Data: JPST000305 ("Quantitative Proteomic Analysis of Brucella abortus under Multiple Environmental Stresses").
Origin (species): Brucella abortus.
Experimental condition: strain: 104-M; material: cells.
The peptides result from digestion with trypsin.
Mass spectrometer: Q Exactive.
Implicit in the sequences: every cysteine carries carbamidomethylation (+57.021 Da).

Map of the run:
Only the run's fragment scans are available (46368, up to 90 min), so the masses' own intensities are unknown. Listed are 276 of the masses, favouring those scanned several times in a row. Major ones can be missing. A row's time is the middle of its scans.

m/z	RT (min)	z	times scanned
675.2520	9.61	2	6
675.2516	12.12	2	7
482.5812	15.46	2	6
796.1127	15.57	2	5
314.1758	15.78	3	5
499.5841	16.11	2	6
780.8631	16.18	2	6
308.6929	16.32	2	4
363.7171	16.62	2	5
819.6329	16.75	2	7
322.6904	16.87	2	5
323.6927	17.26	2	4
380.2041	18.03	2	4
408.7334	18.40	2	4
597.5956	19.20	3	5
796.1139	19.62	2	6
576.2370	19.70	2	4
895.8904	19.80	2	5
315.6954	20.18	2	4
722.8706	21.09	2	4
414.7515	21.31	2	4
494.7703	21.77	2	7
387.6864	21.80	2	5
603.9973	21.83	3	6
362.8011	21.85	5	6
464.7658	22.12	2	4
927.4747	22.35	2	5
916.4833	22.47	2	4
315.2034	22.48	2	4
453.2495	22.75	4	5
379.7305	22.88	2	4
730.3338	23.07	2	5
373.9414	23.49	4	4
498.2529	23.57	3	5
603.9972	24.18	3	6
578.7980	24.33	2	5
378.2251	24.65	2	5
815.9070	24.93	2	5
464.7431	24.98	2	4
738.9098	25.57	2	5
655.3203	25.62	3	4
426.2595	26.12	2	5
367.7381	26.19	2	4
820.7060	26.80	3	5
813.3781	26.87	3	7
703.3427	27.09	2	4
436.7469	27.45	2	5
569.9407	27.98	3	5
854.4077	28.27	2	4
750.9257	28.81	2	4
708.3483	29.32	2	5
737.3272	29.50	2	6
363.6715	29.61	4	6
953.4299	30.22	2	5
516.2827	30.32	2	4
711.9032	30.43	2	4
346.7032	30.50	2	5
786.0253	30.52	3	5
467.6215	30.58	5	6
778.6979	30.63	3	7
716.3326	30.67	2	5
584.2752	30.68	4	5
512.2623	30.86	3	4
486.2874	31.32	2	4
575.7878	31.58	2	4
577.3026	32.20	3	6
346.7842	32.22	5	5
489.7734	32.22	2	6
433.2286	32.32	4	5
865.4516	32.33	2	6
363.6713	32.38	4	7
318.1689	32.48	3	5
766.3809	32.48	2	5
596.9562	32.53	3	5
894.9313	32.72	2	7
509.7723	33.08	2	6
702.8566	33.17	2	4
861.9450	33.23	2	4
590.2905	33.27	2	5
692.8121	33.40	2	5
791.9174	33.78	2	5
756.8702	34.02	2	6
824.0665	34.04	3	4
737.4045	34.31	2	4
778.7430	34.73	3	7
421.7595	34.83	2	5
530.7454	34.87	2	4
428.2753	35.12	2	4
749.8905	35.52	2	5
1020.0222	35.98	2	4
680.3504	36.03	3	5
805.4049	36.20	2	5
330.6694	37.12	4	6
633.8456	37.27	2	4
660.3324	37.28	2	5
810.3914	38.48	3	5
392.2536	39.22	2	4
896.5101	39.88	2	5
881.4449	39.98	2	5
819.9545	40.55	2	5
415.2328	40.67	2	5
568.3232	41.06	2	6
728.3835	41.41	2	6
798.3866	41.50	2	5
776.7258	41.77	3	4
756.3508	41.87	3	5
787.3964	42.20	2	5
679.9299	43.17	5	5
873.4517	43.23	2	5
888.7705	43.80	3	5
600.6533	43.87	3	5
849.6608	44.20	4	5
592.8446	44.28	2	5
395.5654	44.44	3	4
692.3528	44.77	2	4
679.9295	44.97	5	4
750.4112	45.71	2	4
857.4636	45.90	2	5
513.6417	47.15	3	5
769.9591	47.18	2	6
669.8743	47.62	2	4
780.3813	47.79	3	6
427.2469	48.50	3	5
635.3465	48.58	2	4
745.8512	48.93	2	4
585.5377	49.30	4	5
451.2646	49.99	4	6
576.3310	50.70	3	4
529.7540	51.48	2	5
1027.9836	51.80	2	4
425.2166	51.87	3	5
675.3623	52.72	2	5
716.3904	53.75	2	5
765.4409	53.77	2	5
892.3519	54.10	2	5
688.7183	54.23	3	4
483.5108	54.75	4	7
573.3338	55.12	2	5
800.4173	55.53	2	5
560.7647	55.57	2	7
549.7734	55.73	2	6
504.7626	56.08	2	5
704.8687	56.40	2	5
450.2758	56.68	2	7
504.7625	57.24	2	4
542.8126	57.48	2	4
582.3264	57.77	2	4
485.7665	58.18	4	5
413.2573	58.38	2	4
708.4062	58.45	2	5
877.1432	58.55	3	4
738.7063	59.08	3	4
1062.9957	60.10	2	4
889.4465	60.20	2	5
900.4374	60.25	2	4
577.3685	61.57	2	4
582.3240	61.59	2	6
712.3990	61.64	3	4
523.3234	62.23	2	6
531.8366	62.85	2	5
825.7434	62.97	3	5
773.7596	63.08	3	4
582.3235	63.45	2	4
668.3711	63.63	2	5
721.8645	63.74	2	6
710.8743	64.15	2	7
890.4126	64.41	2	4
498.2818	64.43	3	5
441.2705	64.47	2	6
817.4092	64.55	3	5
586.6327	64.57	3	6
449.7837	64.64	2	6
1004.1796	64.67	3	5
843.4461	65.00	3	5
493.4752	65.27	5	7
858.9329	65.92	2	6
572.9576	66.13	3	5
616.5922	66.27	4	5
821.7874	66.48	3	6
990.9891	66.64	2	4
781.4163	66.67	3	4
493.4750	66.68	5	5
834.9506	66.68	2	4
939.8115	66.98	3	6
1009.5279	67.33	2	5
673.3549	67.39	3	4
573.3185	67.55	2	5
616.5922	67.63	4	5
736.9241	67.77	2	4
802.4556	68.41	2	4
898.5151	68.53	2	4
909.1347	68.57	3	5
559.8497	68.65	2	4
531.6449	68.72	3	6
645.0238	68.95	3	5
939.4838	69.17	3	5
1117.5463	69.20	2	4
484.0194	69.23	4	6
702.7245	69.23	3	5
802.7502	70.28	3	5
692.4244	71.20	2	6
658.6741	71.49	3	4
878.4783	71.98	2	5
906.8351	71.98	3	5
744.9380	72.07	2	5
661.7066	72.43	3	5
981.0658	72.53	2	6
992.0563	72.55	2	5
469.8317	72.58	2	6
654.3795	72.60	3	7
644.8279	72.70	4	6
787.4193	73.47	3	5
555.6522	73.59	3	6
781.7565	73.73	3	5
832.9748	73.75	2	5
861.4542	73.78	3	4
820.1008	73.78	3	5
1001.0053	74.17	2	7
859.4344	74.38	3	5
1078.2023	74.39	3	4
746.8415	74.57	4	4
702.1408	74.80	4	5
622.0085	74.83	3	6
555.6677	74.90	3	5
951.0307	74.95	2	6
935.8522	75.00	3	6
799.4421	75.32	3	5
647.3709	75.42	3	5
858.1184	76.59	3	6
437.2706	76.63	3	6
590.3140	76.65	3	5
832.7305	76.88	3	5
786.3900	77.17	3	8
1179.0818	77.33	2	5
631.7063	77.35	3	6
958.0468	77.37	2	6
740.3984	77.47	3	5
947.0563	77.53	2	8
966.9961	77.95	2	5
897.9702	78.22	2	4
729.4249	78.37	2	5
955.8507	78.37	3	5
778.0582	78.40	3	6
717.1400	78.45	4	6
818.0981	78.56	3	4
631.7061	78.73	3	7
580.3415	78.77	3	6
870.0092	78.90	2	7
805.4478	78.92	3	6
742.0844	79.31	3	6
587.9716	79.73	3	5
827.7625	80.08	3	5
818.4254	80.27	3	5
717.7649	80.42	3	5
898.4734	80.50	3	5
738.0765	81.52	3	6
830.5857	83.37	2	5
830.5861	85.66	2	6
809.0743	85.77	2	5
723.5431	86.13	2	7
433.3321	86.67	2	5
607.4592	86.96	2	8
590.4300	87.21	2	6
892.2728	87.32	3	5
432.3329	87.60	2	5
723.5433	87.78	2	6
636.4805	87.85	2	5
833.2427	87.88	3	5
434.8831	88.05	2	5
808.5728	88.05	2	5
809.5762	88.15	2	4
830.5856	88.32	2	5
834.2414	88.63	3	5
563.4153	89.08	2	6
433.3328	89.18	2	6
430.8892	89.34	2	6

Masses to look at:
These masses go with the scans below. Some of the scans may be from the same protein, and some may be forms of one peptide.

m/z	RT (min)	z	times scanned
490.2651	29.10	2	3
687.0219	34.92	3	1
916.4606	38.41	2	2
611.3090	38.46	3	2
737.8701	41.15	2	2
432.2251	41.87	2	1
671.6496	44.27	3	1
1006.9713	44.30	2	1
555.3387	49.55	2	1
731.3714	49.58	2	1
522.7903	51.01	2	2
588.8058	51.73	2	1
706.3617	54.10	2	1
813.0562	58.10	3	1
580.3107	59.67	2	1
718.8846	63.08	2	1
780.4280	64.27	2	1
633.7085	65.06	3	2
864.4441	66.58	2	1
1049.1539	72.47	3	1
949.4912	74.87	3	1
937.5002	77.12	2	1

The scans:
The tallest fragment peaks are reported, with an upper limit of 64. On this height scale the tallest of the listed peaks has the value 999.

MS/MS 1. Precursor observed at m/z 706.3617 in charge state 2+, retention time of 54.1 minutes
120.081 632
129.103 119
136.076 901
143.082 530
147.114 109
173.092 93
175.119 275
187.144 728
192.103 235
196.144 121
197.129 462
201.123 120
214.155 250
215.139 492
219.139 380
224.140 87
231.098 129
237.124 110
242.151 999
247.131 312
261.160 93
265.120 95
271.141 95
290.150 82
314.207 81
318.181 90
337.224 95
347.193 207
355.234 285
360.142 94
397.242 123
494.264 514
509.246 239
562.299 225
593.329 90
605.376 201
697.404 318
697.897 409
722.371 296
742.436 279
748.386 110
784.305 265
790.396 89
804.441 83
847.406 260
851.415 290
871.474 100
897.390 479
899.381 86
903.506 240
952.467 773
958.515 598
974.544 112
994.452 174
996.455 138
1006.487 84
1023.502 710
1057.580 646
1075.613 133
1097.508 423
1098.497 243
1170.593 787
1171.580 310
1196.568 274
Fragment annotation:
- 147.114: y1 +K
- 347.193: y3 +AE
- 494.264: y4 +F
- 593.329: y5 +V
- 722.371: y6 +E
- 851.415: y7 +E
- 952.467: y8 +T
- 1023.502: y9 +A
- 143.082: b2 +AA
- 242.151: b3 +V
- 129.103: y1-H2O
- 1006.487: y9-NH3
- 224.140: b3-H2O
- 214.155: a3
- 318.181: AVF internal
- 360.142: TEE internal
- 120.081: immonium F
Hits: {"AAVFATEEVFAEK": "very strong"}
Protein: Methionine synthase (metH, Q57FI9)

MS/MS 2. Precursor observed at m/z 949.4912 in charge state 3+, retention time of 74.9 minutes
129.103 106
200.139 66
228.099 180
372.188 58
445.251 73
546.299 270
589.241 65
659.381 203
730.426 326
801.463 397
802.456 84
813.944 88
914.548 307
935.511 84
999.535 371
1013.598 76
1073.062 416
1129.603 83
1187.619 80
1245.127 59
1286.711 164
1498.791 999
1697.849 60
Fragment annotation:
- 445.251: y4
- 546.299: y5 +T
- 659.381: y6 +L
- 730.426: y7 +A
- 801.463: y8 +A
- 914.548: y9 +L
- 1013.598: y10 +V
- 1286.711: y13 +GSE
- 1498.791: y15 +PD
- 813.944: y16(2+) +K
- 935.511: y19(2+) +TAA
- 999.535: y21(2+) +GA
- 1073.062: y22(2+) +F
- 1129.603: y23(2+) +L
- 589.241: b6
- 228.099: b3-H2O
- 200.139: AK internal
- 372.188: TQAA internal
Hits: {"ASSLDDLFGATAAKPDGSEVLAALTQAAR": "very strong"}
Protein: Methionine synthase (metH, Q57FI9)

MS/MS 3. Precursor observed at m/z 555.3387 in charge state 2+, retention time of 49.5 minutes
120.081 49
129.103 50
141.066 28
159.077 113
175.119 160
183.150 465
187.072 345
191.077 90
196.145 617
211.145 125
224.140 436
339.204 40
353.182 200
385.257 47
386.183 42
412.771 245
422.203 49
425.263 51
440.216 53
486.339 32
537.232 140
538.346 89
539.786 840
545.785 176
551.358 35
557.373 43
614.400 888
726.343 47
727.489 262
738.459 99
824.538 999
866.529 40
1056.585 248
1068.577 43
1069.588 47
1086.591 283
Fragment annotation:
- 175.119: y1 +R
- 486.339: y4 +VIV
- 557.373: y5 +A
- 614.400: y6 +G
- 727.489: y7 +I
- 824.538: y8 +P
- 412.771: y8(2+)
- 187.072: b2 +GE
- 159.077: a2
- 183.150: PI-CO internal
- 211.145: PI internal
- 339.204: PIGA internal
- 551.358: PIGAVI internal
Hits: {"GEVPIGAVIVR": "very strong"}
Protein: tRNA-specific adenosine deaminase (tadA, Q579P0)

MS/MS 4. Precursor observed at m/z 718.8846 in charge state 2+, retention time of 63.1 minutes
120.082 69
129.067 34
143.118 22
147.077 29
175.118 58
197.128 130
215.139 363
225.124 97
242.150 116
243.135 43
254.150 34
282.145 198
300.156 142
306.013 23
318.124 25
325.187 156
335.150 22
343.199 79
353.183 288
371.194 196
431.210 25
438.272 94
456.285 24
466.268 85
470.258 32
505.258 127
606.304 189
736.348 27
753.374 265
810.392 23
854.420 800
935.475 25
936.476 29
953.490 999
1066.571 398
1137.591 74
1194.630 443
Fragment annotation:
- 175.118: y1 +R
- 335.150: y2 +C
- 505.258: y4 +GL
- 606.304: y5 +T
- 753.374: y6 +F
- 854.420: y7 +T
- 953.490: y8 +V
- 1066.571: y9 +I
- 1194.630: y11 +GA
- 243.135: b2 +EI
- 300.156: b3 +G
- 371.194: b4 +A
- 318.124: y2-NH3
- 431.210: y3-NH3
- 736.348: y6-NH3
- 935.475: y8-H2O
- 225.124: b2-H2O
- 282.145: b3-H2O
- 353.183: b4-H2O
- 466.268: b5-H2O
- 215.139: a2
- 343.199: a4
- 129.067: GA internal
- 242.150: IGA internal
- 120.082: immonium F
- 936.476: y8-H2O 13C
Hits: {"EIGAIVTFTGLCR": "very strong"}
Protein: Molybdopterin synthase catalytic subunit (moaE, Q57E44)

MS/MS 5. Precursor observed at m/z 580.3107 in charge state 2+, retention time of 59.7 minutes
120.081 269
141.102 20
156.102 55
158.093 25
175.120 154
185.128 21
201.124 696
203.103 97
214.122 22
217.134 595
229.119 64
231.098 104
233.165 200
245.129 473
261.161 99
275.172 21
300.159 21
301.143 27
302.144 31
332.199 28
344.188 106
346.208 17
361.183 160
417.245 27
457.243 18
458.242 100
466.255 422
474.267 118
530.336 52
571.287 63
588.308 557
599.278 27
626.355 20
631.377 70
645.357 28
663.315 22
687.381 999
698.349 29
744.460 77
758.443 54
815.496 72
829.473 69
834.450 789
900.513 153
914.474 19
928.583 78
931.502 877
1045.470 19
Fragment annotation:
- 175.120: y1 +R
- 361.183: y3 +GE
- 474.267: y4 +I
- 588.308: y5 +N
- 687.381: y6 +V
- 834.450: y7 +F
- 931.502: y8 +P
- 466.255: y8(2+)
- 229.119: b2 +DI
- 158.093: y1-NH3
- 457.243: y4-NH3
- 571.287: y5-NH3
- 914.474: y8-NH3
- 201.124: a2
- 217.134: PF-CO internal
- 245.129: PF internal
- 458.242: PFVN internal
- 120.081: immonium F
Hits: {"DIPFVNIGER": "very strong"}
Protein: Methionine synthase (metH, Q57FI9)
Apparently also in the isolation window: FLAALDLAAAGK, charge 2, m/z 580.84; its peaks: b2 261.161, y3 275.172, b3 332.199, y4 346.208, y5 417.245, y7 645.357, y8 758.443, y10 900.513

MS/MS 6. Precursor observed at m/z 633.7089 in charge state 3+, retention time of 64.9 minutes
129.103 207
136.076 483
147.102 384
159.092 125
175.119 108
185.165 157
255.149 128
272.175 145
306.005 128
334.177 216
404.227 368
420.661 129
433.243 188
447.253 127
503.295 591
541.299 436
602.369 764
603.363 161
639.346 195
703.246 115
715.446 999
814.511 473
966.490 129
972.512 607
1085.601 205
Fragment annotation:
- 175.119: y1 +R
- 404.227: y4 +AAS
- 503.295: y5 +V
- 602.369: y6 +V
- 715.446: y7 +L
- 814.511: y8 +V
- 334.177: b3 +YGL
- 447.253: b4 +I
- 972.512: b9
- 1085.601: b10 +I
- 136.076: immonium Y
Hits: {"YGLIKPGENIVLVVAASR": "very strong"}
Protein: Molybdopterin synthase catalytic subunit (moaE, Q57E44)

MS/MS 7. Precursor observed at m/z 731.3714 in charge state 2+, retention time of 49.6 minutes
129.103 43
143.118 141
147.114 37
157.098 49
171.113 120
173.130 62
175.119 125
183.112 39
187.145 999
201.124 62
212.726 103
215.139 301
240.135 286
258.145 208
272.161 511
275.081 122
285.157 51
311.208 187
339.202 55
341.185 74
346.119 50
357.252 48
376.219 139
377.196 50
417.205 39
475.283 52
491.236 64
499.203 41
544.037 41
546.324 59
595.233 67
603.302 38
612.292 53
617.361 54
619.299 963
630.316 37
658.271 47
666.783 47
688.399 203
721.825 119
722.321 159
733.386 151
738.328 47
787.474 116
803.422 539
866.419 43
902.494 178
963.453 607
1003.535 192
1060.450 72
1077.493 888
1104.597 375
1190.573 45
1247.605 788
Fragment annotation:
- 175.119: y1 +R
- 377.196: y3 +AM
- 491.236: y4 +N
- 619.299: y6 +GA
- 803.422: y8 +AL
- 963.453: y9 +C
- 1077.493: y10 +N
- 1190.573: y11 +L
- 1247.605: y12 +G
- 215.139: b2 +TI
- 272.161: b3 +G
- 187.145: a2
- 143.118: IG-CO internal
- 171.113: IG internal
- 275.081: NC internal
- 285.157: GLN internal
- 346.119: NCA internal
Hits: {"TIGLNCALGANAMR": "very strong"}
Protein: Methionine synthase (metH, Q57FI9)

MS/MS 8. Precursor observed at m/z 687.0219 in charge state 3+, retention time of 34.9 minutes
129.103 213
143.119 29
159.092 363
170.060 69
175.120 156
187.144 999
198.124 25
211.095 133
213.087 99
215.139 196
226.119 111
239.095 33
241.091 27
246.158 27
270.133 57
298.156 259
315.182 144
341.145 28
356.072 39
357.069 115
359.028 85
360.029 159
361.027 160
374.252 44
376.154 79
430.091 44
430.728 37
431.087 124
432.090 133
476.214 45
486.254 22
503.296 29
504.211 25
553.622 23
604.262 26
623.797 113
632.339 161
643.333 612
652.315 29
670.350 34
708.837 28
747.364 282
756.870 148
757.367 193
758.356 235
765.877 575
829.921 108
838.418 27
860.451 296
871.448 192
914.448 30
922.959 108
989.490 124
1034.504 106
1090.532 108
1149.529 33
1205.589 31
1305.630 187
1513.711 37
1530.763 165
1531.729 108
Fragment annotation:
- 175.120: y1 +R
- 246.158: y2 +A
- 374.252: y3 +K
- 503.296: y4 +E
- 632.339: y5 +E
- 747.364: y6 +D
- 860.451: y7 +L
- 430.728: y7(2+)
- 989.490: y8 +E
- 1090.532: y9 +T
- 1305.630: y11 +TN
- 1530.763: y13 +PQ
- 765.877: y13(2+)
- 829.921: y14(2+) +K
- 922.959: y15(2+) +W
- 215.139: b2 +TI
- 708.837: y12-NH3(2+)
- 1513.711: y13-NH3
- 756.870: y13-H2O(2+)
- 757.367: y13-NH3(2+)
- 914.448: y15-NH3(2+)
- 187.144: a2
- 198.124: PQ-CO internal
- 226.119: PQ internal
- 315.182: WK internal
- 159.092: immonium W
Hits: {"TIWKPQTNTELDEEKAR": "very strong"}
Protein: Probable transcriptional regulatory protein BruAb1_1702 (BruAb1_1702, Q57BG3)

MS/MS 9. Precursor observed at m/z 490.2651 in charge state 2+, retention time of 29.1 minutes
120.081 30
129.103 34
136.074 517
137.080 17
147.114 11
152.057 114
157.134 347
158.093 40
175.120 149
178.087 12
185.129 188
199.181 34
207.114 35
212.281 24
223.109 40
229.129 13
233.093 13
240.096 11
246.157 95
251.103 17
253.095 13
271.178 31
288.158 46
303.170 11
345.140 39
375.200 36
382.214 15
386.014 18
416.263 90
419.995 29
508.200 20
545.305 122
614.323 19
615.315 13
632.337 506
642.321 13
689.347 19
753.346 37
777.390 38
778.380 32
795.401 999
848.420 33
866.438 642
Fragment annotation:
- 175.120: y1 +R
- 416.263: y3 +QI
- 545.305: y4 +E
- 632.337: y5 +S
- 795.401: y6 +Y
- 866.438: y7 +A
- 185.129: b2 +IA
- 158.093: y1-NH3
- 271.178: y2-NH3
- 614.323: y5-H2O
- 615.315: y5-NH3
- 777.390: y6-H2O
- 778.380: y6-NH3
- 848.420: y7-H2O
- 157.134: a2
- 223.109: YS-CO internal
- 233.093: YS-H2O internal
- 251.103: YS internal
- 345.140: SEQ internal
- 136.074: immonium Y
Hits: {"IAYSEQIR": "very strong"}
Protein: Methionine synthase (metH, Q57FI9)

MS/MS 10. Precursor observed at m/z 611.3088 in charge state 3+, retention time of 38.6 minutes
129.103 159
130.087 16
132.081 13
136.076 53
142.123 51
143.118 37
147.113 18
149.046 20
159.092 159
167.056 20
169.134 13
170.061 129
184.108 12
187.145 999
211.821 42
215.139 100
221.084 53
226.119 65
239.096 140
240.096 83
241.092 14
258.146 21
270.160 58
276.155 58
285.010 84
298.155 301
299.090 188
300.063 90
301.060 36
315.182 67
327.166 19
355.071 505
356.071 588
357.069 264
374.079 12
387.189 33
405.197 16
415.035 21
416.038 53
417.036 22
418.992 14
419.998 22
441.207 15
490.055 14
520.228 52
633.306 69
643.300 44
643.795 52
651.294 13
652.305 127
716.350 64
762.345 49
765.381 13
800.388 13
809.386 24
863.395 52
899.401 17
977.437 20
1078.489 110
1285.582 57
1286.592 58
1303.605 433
Compared with scan 8, the neutral mass is about 227.14 Da lighter. Recurring here: that scan's b2. Moved by the same mass: that scan's y3 to 147.113 (y1 here), y4 to 276.155 (y2 here), y5 to 405.197 (y3 here), y6 to 520.228 (y4 here), y7 to 633.306 (y5 here).
Fragment annotation:
- 147.113: y1 +K
- 276.155: y2 +E
- 405.197: y3 +E
- 520.228: y4 +D
- 633.306: y5 +L
- 762.345: y6 +E
- 863.395: y7 +T
- 977.437: y8 +N
- 1078.489: y9 +T
- 1303.605: y11 +PQ
- 652.305: y11(2+)
- 716.350: y12(2+) +K
- 809.386: y13(2+) +W
- 215.139: b2 +TI
- 129.103: y1-H2O
- 130.087: y1-NH3
- 258.146: y2-H2O
- 387.189: y3-H2O
- 1285.582: y11-H2O
- 1286.592: y11-NH3
- 643.300: y11-H2O(2+)
- 643.795: y11-NH3(2+)
- 800.388: y13-H2O(2+)
- 187.145: a2
- 226.119: PQ internal
- 315.182: WK internal
- 327.166: PQT internal
- 441.207: PQTN internal
- 159.092: immonium W
Hits: {"TIWKPQTNTELDEEK": "very strong"}
Protein: Probable transcriptional regulatory protein BruAb1_1702 (BruAb1_1702, Q57BG3)

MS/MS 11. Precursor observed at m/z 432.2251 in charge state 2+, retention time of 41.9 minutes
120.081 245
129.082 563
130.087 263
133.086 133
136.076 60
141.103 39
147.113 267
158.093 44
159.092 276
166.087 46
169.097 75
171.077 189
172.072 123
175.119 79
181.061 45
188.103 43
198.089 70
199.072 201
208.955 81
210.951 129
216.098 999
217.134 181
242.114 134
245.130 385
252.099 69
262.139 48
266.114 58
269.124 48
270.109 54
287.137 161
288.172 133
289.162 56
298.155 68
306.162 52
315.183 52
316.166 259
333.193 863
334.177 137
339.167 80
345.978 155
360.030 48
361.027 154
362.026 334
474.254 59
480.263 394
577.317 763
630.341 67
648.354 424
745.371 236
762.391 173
Fragment annotation:
- 147.113: y1 +K
- 333.193: y2 +W
- 480.263: y3 +F
- 577.317: y4 +P
- 289.162: y4(2+)
- 648.354: y5 +A
- 762.391: y6 +N
- 216.098: b2 +TN
- 287.137: b3 +A
- 130.087: y1-NH3
- 315.183: y2-H2O
- 316.166: y2-NH3
- 745.371: y6-NH3
- 198.089: b2-H2O
- 199.072: b2-NH3
- 269.124: b3-H2O
- 270.109: b3-NH3
- 188.103: a2
- 141.103: AP-CO internal
- 169.097: AP internal
- 217.134: PF-CO internal
- 245.130: PF internal
- 120.081: immonium F
- 159.092: immonium W
Hits: {"TNAPFWK": "very strong"}
Protein: Molybdopterin synthase catalytic subunit (moaE, Q57E44)

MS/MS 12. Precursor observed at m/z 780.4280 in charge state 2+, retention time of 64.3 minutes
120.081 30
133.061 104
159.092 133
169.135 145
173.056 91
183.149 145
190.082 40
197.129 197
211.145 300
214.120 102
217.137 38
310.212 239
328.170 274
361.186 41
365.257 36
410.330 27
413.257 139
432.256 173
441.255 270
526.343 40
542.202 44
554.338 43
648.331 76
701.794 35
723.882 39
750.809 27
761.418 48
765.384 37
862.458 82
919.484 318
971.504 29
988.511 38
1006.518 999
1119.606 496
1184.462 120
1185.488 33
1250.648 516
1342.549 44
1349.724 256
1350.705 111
Fragment annotation:
- 432.256: y4
- 648.331: y6 +TD
- 761.418: y7 +I
- 862.458: y8 +T
- 919.484: y9 +G
- 1006.518: y10 +S
- 1119.606: y11 +I
- 1250.648: y12 +M
- 1349.724: y13 +V
- 723.882: y14(2+) +P
- 211.145: b2 +LP
- 310.212: b3 +V
- 441.255: b4 +M
- 554.338: b5 +I
- 988.511: y10-H2O
- 183.149: a2
- 413.257: a4
- 526.343: a5
- 169.135: PV-CO internal
- 197.129: PV internal
- 328.170: PVM internal
Hits: {"LPVMISGTITDLSGR": "very strong"}
Protein: Methionine synthase (metH, Q57FI9)

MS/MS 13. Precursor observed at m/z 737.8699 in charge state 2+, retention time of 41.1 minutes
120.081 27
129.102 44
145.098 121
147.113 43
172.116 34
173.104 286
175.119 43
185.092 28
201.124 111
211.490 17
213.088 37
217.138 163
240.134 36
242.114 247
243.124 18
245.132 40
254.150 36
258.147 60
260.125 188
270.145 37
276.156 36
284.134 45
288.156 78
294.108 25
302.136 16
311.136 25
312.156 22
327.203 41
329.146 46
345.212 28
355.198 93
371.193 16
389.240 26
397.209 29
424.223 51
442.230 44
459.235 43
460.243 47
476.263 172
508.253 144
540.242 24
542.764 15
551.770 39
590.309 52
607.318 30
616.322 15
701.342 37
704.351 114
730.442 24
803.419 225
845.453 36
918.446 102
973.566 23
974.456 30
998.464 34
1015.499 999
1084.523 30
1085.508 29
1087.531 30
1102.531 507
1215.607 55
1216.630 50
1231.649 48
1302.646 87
Fragment annotation:
- 175.119: y1 +R
- 476.263: y4 +PGF
- 590.309: y5 +N
- 704.351: y6 +N
- 803.419: y7 +V
- 918.446: y8 +D
- 1015.499: y9 +P
- 508.253: y9(2+)
- 1102.531: y10 +S
- 551.770: y10(2+)
- 1215.607: y11 +L
- 1302.646: y12 +S
- 260.125: b3 +TAS
- 460.243: b5 +LS
- 459.235: y4-NH3
- 998.464: y9-NH3
- 1084.523: y10-H2O
- 1085.508: y10-NH3
- 542.764: y10-H2O(2+)
- 242.114: b3-H2O
- 355.198: b4-H2O
- 442.230: b5-H2O
- 145.098: a2
- 185.092: SP internal
- 201.124: SL internal
- 213.088: PD internal
- 270.145: SLS-H2O internal
- 288.156: SLS internal
- 312.156: PDV internal
- 329.146: DVN internal
- 540.242: PDVNN internal
- 120.081: immonium F
Hits: {"TASLSPDVNNPGFR": "very strong"}
Protein: Methionine synthase (metH, Q57FI9)

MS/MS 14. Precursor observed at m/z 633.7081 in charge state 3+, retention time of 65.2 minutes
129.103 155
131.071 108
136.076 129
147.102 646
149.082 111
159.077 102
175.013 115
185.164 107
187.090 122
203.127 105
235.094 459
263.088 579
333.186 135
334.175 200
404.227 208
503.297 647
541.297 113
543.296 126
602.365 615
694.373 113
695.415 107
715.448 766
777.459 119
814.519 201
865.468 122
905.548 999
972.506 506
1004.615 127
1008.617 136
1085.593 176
Same precursor as scan 6 and at about the same time. The peaks in common include that scan's b3, b9, b10, y4, y5, y6, y7 and y8.
Fragment annotation:
- 333.186: y3 +ASR
- 404.227: y4 +A
- 503.297: y5 +V
- 602.365: y6 +V
- 715.448: y7 +L
- 814.519: y8 +V
- 334.175: b3 +YGL
- 972.506: b9
- 1085.593: b10 +I
- 543.296: b10(2+)
- 159.077: AS internal
- 136.076: immonium Y
Hits: {"YGLIKPGENIVLVVAASR": "strong"}
Protein: Molybdopterin synthase catalytic subunit (moaE, Q57E44)

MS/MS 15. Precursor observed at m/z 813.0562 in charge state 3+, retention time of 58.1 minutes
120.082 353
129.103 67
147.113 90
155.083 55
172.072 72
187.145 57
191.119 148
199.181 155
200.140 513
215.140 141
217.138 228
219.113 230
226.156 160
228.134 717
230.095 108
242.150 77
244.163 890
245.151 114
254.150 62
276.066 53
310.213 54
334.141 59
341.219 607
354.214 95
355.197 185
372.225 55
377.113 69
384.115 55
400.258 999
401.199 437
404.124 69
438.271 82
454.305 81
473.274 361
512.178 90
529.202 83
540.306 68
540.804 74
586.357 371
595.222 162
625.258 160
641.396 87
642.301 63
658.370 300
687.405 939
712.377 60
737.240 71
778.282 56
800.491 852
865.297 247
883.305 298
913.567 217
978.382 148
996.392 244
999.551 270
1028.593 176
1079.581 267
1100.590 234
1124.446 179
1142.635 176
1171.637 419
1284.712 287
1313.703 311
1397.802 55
Fragment annotation:
- 147.113: y1 +K
- 244.163: y2 +P
- 372.225: y3 +Q
- 473.274: y4 +T
- 586.357: y5 +L
- 687.405: y6 +T
- 800.491: y7 +L
- 913.567: y8 +L
- 1028.593: y9 +D
- 1142.635: y10 +N
- 1313.703: y12 +GN
- 219.113: b2 +FA
- 595.222: b5 +TCD
- 883.305: b7 +CQ
- 996.392: b8 +L
- 1124.446: b9 +Q
- 129.103: y1-H2O
- 226.156: y2-H2O
- 354.214: y3-H2O
- 355.197: y3-NH3
- 228.134: y4-H2O(2+)
- 712.377: y13-H2O(2+)
- 737.240: b6-H2O
- 865.297: b7-H2O
- 978.382: b8-H2O
- 191.119: a2
- 172.072: GN internal
- 187.145: LT-CO internal
- 215.140: LT internal
- 242.150: QL internal
- 276.066: CD internal
- 377.113: TCD internal
- 404.124: DCQ internal
- 120.082: immonium F
Hits: {"FATCDCQLQGNNDLLTLTQPK": "very strong"}
Protein: Methionine synthase (metH, Q57FI9)
Apparently also in the isolation window: NIIIATGSDVAGIPGVK, charge 2, m/z 812.97; its peaks: b3 341.219, y4 400.258, b4 454.305, y7 641.396, y11 999.551, y12 1100.590, y13 1171.637, y14 1284.712, y15 1397.802

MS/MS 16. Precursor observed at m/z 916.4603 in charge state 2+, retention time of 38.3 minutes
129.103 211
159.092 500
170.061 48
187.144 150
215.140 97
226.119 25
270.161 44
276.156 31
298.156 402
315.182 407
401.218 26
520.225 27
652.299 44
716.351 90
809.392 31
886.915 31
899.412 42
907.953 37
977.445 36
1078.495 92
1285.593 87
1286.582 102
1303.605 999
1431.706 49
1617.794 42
The same neutral mass as scan 10, at another charge and at about the same time. The peaks in common include that scan's y2, y4, y8, y9, y11, y11(2+), y12(2+) and y13(2+).
Fragment annotation:
- 276.156: y2 +EK
- 520.225: y4 +DE
- 977.445: y8
- 1078.495: y9 +T
- 1303.605: y11 +PQ
- 652.299: y11(2+)
- 1431.706: y12 +K
- 716.351: y12(2+)
- 1617.794: y13 +W
- 809.392: y13(2+)
- 215.140: b2 +TI
- 401.218: b3 +W
- 129.103: y1-H2O
- 1285.593: y11-H2O
- 1286.582: y11-NH3
- 187.144: a2
- 907.953: prec-NH3(2+)
- 226.119: PQ internal
- 315.182: WK internal
- 159.092: immonium W
Hits: {"TIWKPQTNTELDEEK": "very strong"}
Protein: Probable transcriptional regulatory protein BruAb1_1702 (BruAb1_1702, Q57BG3)

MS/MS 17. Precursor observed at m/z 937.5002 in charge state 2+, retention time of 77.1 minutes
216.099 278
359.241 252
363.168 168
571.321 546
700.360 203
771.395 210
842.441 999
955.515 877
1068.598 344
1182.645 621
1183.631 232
Fragment annotation:
- 359.241: y3 +IAR
- 571.321: y5 +PD
- 700.360: y6 +E
- 771.395: y7 +A
- 842.441: y8 +A
- 955.515: y9 +I
- 1068.598: y10 +L
- 1182.645: y11 +N
Hits: {"AMVEFLNLIAAEPDIAR with an M+1 precursor": "very strong"}
Protein: Methionine synthase (metH, Q57FI9)

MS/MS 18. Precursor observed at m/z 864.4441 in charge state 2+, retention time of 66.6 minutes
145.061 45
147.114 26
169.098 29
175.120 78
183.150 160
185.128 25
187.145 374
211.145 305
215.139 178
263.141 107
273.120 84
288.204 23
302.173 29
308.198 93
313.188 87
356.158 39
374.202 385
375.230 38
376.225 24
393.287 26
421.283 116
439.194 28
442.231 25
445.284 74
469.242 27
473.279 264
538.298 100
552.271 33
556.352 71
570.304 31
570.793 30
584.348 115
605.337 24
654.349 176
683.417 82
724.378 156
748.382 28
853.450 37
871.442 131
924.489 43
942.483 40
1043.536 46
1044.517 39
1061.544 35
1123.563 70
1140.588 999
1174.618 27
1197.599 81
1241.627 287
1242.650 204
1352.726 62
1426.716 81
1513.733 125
Fragment annotation:
- 175.120: y1 +R
- 288.204: y2 +L
- 375.230: y3 +S
- 538.298: y4 +Y
- 724.378: y5 +W
- 871.442: y6 +F
- 942.483: y7 +A
- 1043.536: y8 +T
- 1140.588: y9 +P
- 570.793: y9(2+)
- 1241.627: y10 +T
- 1426.716: y12 +GQ
- 1513.733: y13 +S
- 215.139: b2 +TL
- 302.173: b3 +S
- 853.450: y6-H2O
- 924.489: y7-H2O
- 1123.563: y9-NH3
- 748.382: y13-H2O(2+)
- 469.242: b5-H2O
- 187.145: a2
- 145.061: SG internal
- 273.120: SGQ internal
Hits: {"TLSGQTPTAFWYSLR": "very strong"}
Protein: Methionine synthase (metH, Q57FI9)

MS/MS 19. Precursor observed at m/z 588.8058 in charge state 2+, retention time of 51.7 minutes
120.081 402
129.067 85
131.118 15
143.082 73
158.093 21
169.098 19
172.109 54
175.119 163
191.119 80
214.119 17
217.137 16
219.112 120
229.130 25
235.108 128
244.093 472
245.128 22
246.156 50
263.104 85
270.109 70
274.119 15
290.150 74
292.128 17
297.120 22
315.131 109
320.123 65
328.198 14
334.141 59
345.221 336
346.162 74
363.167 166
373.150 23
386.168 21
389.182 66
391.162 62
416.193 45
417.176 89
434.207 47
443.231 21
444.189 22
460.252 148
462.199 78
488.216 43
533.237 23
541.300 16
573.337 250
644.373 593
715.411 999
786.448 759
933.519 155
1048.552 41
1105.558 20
Fragment annotation:
- 175.119: y1 +R
- 246.156: y2 +A
- 345.221: y3 +V
- 460.252: y4 +D
- 573.337: y5 +L
- 644.373: y6 +A
- 715.411: y7 +A
- 786.448: y8 +A
- 933.519: y9 +F
- 1048.552: y10 +D
- 1105.558: y11 +G
- 129.067: b2 +AG
- 244.093: b3 +D
- 391.162: b4 +F
- 462.199: b5 +A
- 533.237: b6 +A
- 158.093: y1-NH3
- 229.130: y2-NH3
- 328.198: y3-NH3
- 373.150: b4-H2O
- 444.189: b5-H2O
- 363.167: a4
- 434.207: a5
- 143.082: AA internal
- 191.119: FA-CO internal
- 214.119: AAA internal
- 219.112: FA internal
- 235.108: DF-CO internal
- 263.104: DF internal
- 290.150: FAA internal
- 320.123: GDF internal
- 334.141: DFA internal
- 120.081: immonium F
Hits: {"AGDFAAALDVAR": "very strong"}
Protein: Methionine synthase (metH, Q57FI9)

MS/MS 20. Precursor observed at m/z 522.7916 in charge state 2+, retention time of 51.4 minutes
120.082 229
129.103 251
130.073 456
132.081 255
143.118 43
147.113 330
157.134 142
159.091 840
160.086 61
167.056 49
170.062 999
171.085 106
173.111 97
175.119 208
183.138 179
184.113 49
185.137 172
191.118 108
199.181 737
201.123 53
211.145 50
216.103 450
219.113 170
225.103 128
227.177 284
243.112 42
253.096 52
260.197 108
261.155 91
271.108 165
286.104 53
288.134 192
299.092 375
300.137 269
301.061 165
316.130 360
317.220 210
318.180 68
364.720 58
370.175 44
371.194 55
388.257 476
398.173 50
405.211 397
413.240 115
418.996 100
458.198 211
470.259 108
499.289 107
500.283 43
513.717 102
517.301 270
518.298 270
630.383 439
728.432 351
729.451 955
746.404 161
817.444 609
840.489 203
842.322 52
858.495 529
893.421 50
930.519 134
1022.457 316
Fragment annotation:
- 147.113: y1 +K
- 260.197: y2 +L
- 317.220: y3 +G
- 388.257: y4 +A
- 517.301: y5 +E
- 630.383: y6 +I
- 729.451: y7 +V
- 858.495: y8 +E
- 316.130: b2 +WE
- 129.103: y1-H2O
- 499.289: y5-H2O
- 840.489: y8-H2O
- 288.134: a2
- 371.194: IEAG internal
- 159.091: immonium W
Hits: {"WEVIEAGLK": "very strong"}
Protein: Methionine synthase (metH, Q57FI9)
Apparently also in the isolation window: LLADLISGNK, charge 2, m/z 522.31; its peaks: b2 227.177, y2 261.155, y3 318.180, y4 405.211, b4 413.240, y5 518.298, y7 746.404, y8 817.444

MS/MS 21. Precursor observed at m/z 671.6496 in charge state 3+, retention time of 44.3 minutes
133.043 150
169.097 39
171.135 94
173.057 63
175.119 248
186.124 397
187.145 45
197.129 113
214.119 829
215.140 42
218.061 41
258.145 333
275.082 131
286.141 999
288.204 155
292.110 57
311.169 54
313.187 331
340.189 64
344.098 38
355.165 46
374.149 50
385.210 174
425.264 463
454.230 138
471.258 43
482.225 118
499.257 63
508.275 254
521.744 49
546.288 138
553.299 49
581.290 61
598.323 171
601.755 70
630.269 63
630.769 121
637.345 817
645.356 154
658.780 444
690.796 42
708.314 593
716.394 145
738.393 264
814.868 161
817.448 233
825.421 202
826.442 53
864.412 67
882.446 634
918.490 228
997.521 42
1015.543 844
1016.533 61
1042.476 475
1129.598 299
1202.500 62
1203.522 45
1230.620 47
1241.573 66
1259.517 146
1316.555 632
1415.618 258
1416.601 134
Fragment annotation:
- 175.119: y1 +R
- 288.204: y2 +I
- 425.264: y3 +H
- 637.345: y5 +PD
- 738.393: y6 +T
- 825.421: y7 +S
- 882.446: y8 +G
- 1042.476: y9 +C
- 521.744: y9(2+)
- 1202.500: y10 +C
- 601.755: y10(2+)
- 630.269: y11(2+) +G
- 1316.555: y12 +G
- 658.780: y12(2+)
- 1415.618: y13 +V
- 708.314: y13(2+)
- 814.868: y15(2+) +NV
- 864.412: y16(2+) +V
- 173.057: b2 +DG
- 286.141: b3 +L
- 385.210: b4 +V
- 499.257: b5 +N
- 598.323: b6 +V
- 482.225: b5-NH3
- 581.290: b6-NH3
- 258.145: a3
- 471.258: a5
- 186.124: VN-CO internal
- 214.119: VN internal
- 218.061: GC internal
- 275.082: GGC internal
- 313.187: VNV internal
- 374.149: VGGC internal
- 133.043: immonium C(cam)
Hits: {"DGLVNVVGGCCGSTPDHIR": "very strong"}
Protein: Methionine synthase (metH, Q57FI9)
Apparently also in the isolation window: ITNPTTAVLEER, charge 2, m/z 672.36; its peaks: b2 215.140, y4 546.288, y5 645.356, y6 716.394, y7 817.448, y8 918.490, y9 1015.543

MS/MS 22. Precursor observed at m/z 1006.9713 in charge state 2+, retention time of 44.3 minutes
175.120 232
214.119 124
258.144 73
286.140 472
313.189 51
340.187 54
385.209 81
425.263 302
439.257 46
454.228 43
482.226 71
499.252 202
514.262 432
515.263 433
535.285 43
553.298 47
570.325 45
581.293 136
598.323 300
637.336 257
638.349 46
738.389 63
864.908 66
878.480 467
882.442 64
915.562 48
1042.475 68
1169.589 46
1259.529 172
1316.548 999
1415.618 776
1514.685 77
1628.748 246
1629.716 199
The same neutral mass as scan 21, at another charge and at about the same time. Shared peaks include that scan's y1, y3, y5, y6, y8, y9, y12 and y13.
Fragment annotation:
- 175.120: y1 +R
- 425.263: y3 +HI
- 637.336: y5 +PD
- 738.389: y6 +T
- 882.442: y8 +GS
- 1042.475: y9 +C
- 1259.529: y11 +GC
- 1316.548: y12 +G
- 1415.618: y13 +V
- 1514.685: y14 +V
- 286.140: b3 +DGL
- 385.209: b4 +V
- 499.252: b5 +N
- 598.323: b6 +V
- 482.226: b5-NH3
- 581.293: b6-NH3
- 258.144: a3
- 570.325: a6
- 214.119: VN internal
- 313.189: VNV internal
Hits: {"DGLVNVVGGCCGSTPDHIR": "very strong"}
Protein: Methionine synthase (metH, Q57FI9)

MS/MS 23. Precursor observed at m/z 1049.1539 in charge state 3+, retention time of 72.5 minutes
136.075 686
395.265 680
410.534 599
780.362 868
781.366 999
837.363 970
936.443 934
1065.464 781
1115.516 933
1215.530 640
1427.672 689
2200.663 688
Fragment annotation:
- 837.363: y7
- 936.443: y8 +V
- 1065.464: y9 +E
- 1115.516: b10
- 395.265: b4-H2O
- 136.075: immonium Y
Hits: {"LLSVLEDDDDVQNVYTNFEVSDEVMEK": "weak"}
Protein: Probable transcriptional regulatory protein BruAb1_1702 (BruAb1_1702, Q57BG3), if the peptide is right

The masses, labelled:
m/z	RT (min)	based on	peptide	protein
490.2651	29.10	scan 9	IAYSEQIR	metH
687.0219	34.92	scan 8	TIWKPQTNTELDEEKAR	BruAb1_1702
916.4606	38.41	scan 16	TIWKPQTNTELDEEK	BruAb1_1702
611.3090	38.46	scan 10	TIWKPQTNTELDEEK	BruAb1_1702
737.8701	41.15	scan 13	TASLSPDVNNPGFR	metH
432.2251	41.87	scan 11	TNAPFWK	moaE
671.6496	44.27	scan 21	DGLVNVVGGCCGSTPDHIR	metH
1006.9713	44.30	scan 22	DGLVNVVGGCCGSTPDHIR	metH
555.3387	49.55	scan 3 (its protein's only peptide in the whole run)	GEVPIGAVIVR	tadA (rests on one peptide)
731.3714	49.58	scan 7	TIGLNCALGANAMR	metH
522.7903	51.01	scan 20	WEVIEAGLK	metH
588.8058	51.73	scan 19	AGDFAAALDVAR	metH
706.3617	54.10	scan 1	AAVFATEEVFAEK	metH
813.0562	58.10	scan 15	FATCDCQLQGNNDLLTLTQPK	metH
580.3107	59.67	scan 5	DIPFVNIGER	metH
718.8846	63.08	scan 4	EIGAIVTFTGLCR	moaE
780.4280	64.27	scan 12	LPVMISGTITDLSGR	metH
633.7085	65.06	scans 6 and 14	YGLIKPGENIVLVVAASR	moaE
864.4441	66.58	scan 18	TLSGQTPTAFWYSLR	metH
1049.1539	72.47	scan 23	LLSVLEDDDDVQNVYTNFEVSDEVMEK (uncertain)	BruAb1_1702, if the peptide is right
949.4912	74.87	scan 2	ASSLDDLFGATAAKPDGSEVLAALTQAAR	metH
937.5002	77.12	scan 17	AMVEFLNLIAAEPDIAR with an M+1 precursor	metH

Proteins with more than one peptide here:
- Scans 1, 2, 5, 7, 9, 12, 13, 15, 17, 18, 19, 20, 21 and 22: 13 peptides of Methionine synthase (metH, Q57FI9). These scans cover residues 2-30, 59-79, 155-168, 177-184, 207-219, 223-252, 258-271, 317-335, 369-378, 393-404, 428-444 and 454-462 of its 1261 residues.
- Scans 4, 6, 11 and 14: 3 peptides of Molybdopterin synthase catalytic subunit (moaE, Q57E44). These scans cover residues 33-45, 89-106 and 124-130 of its 163 residues.
- Scans 8, 10 and 16: 2 peptides of Probable transcriptional regulatory protein BruAb1_1702 (BruAb1_1702, Q57BG3). These scans cover residues 198-214 of its 248 residues. Scan 23 may belong here too.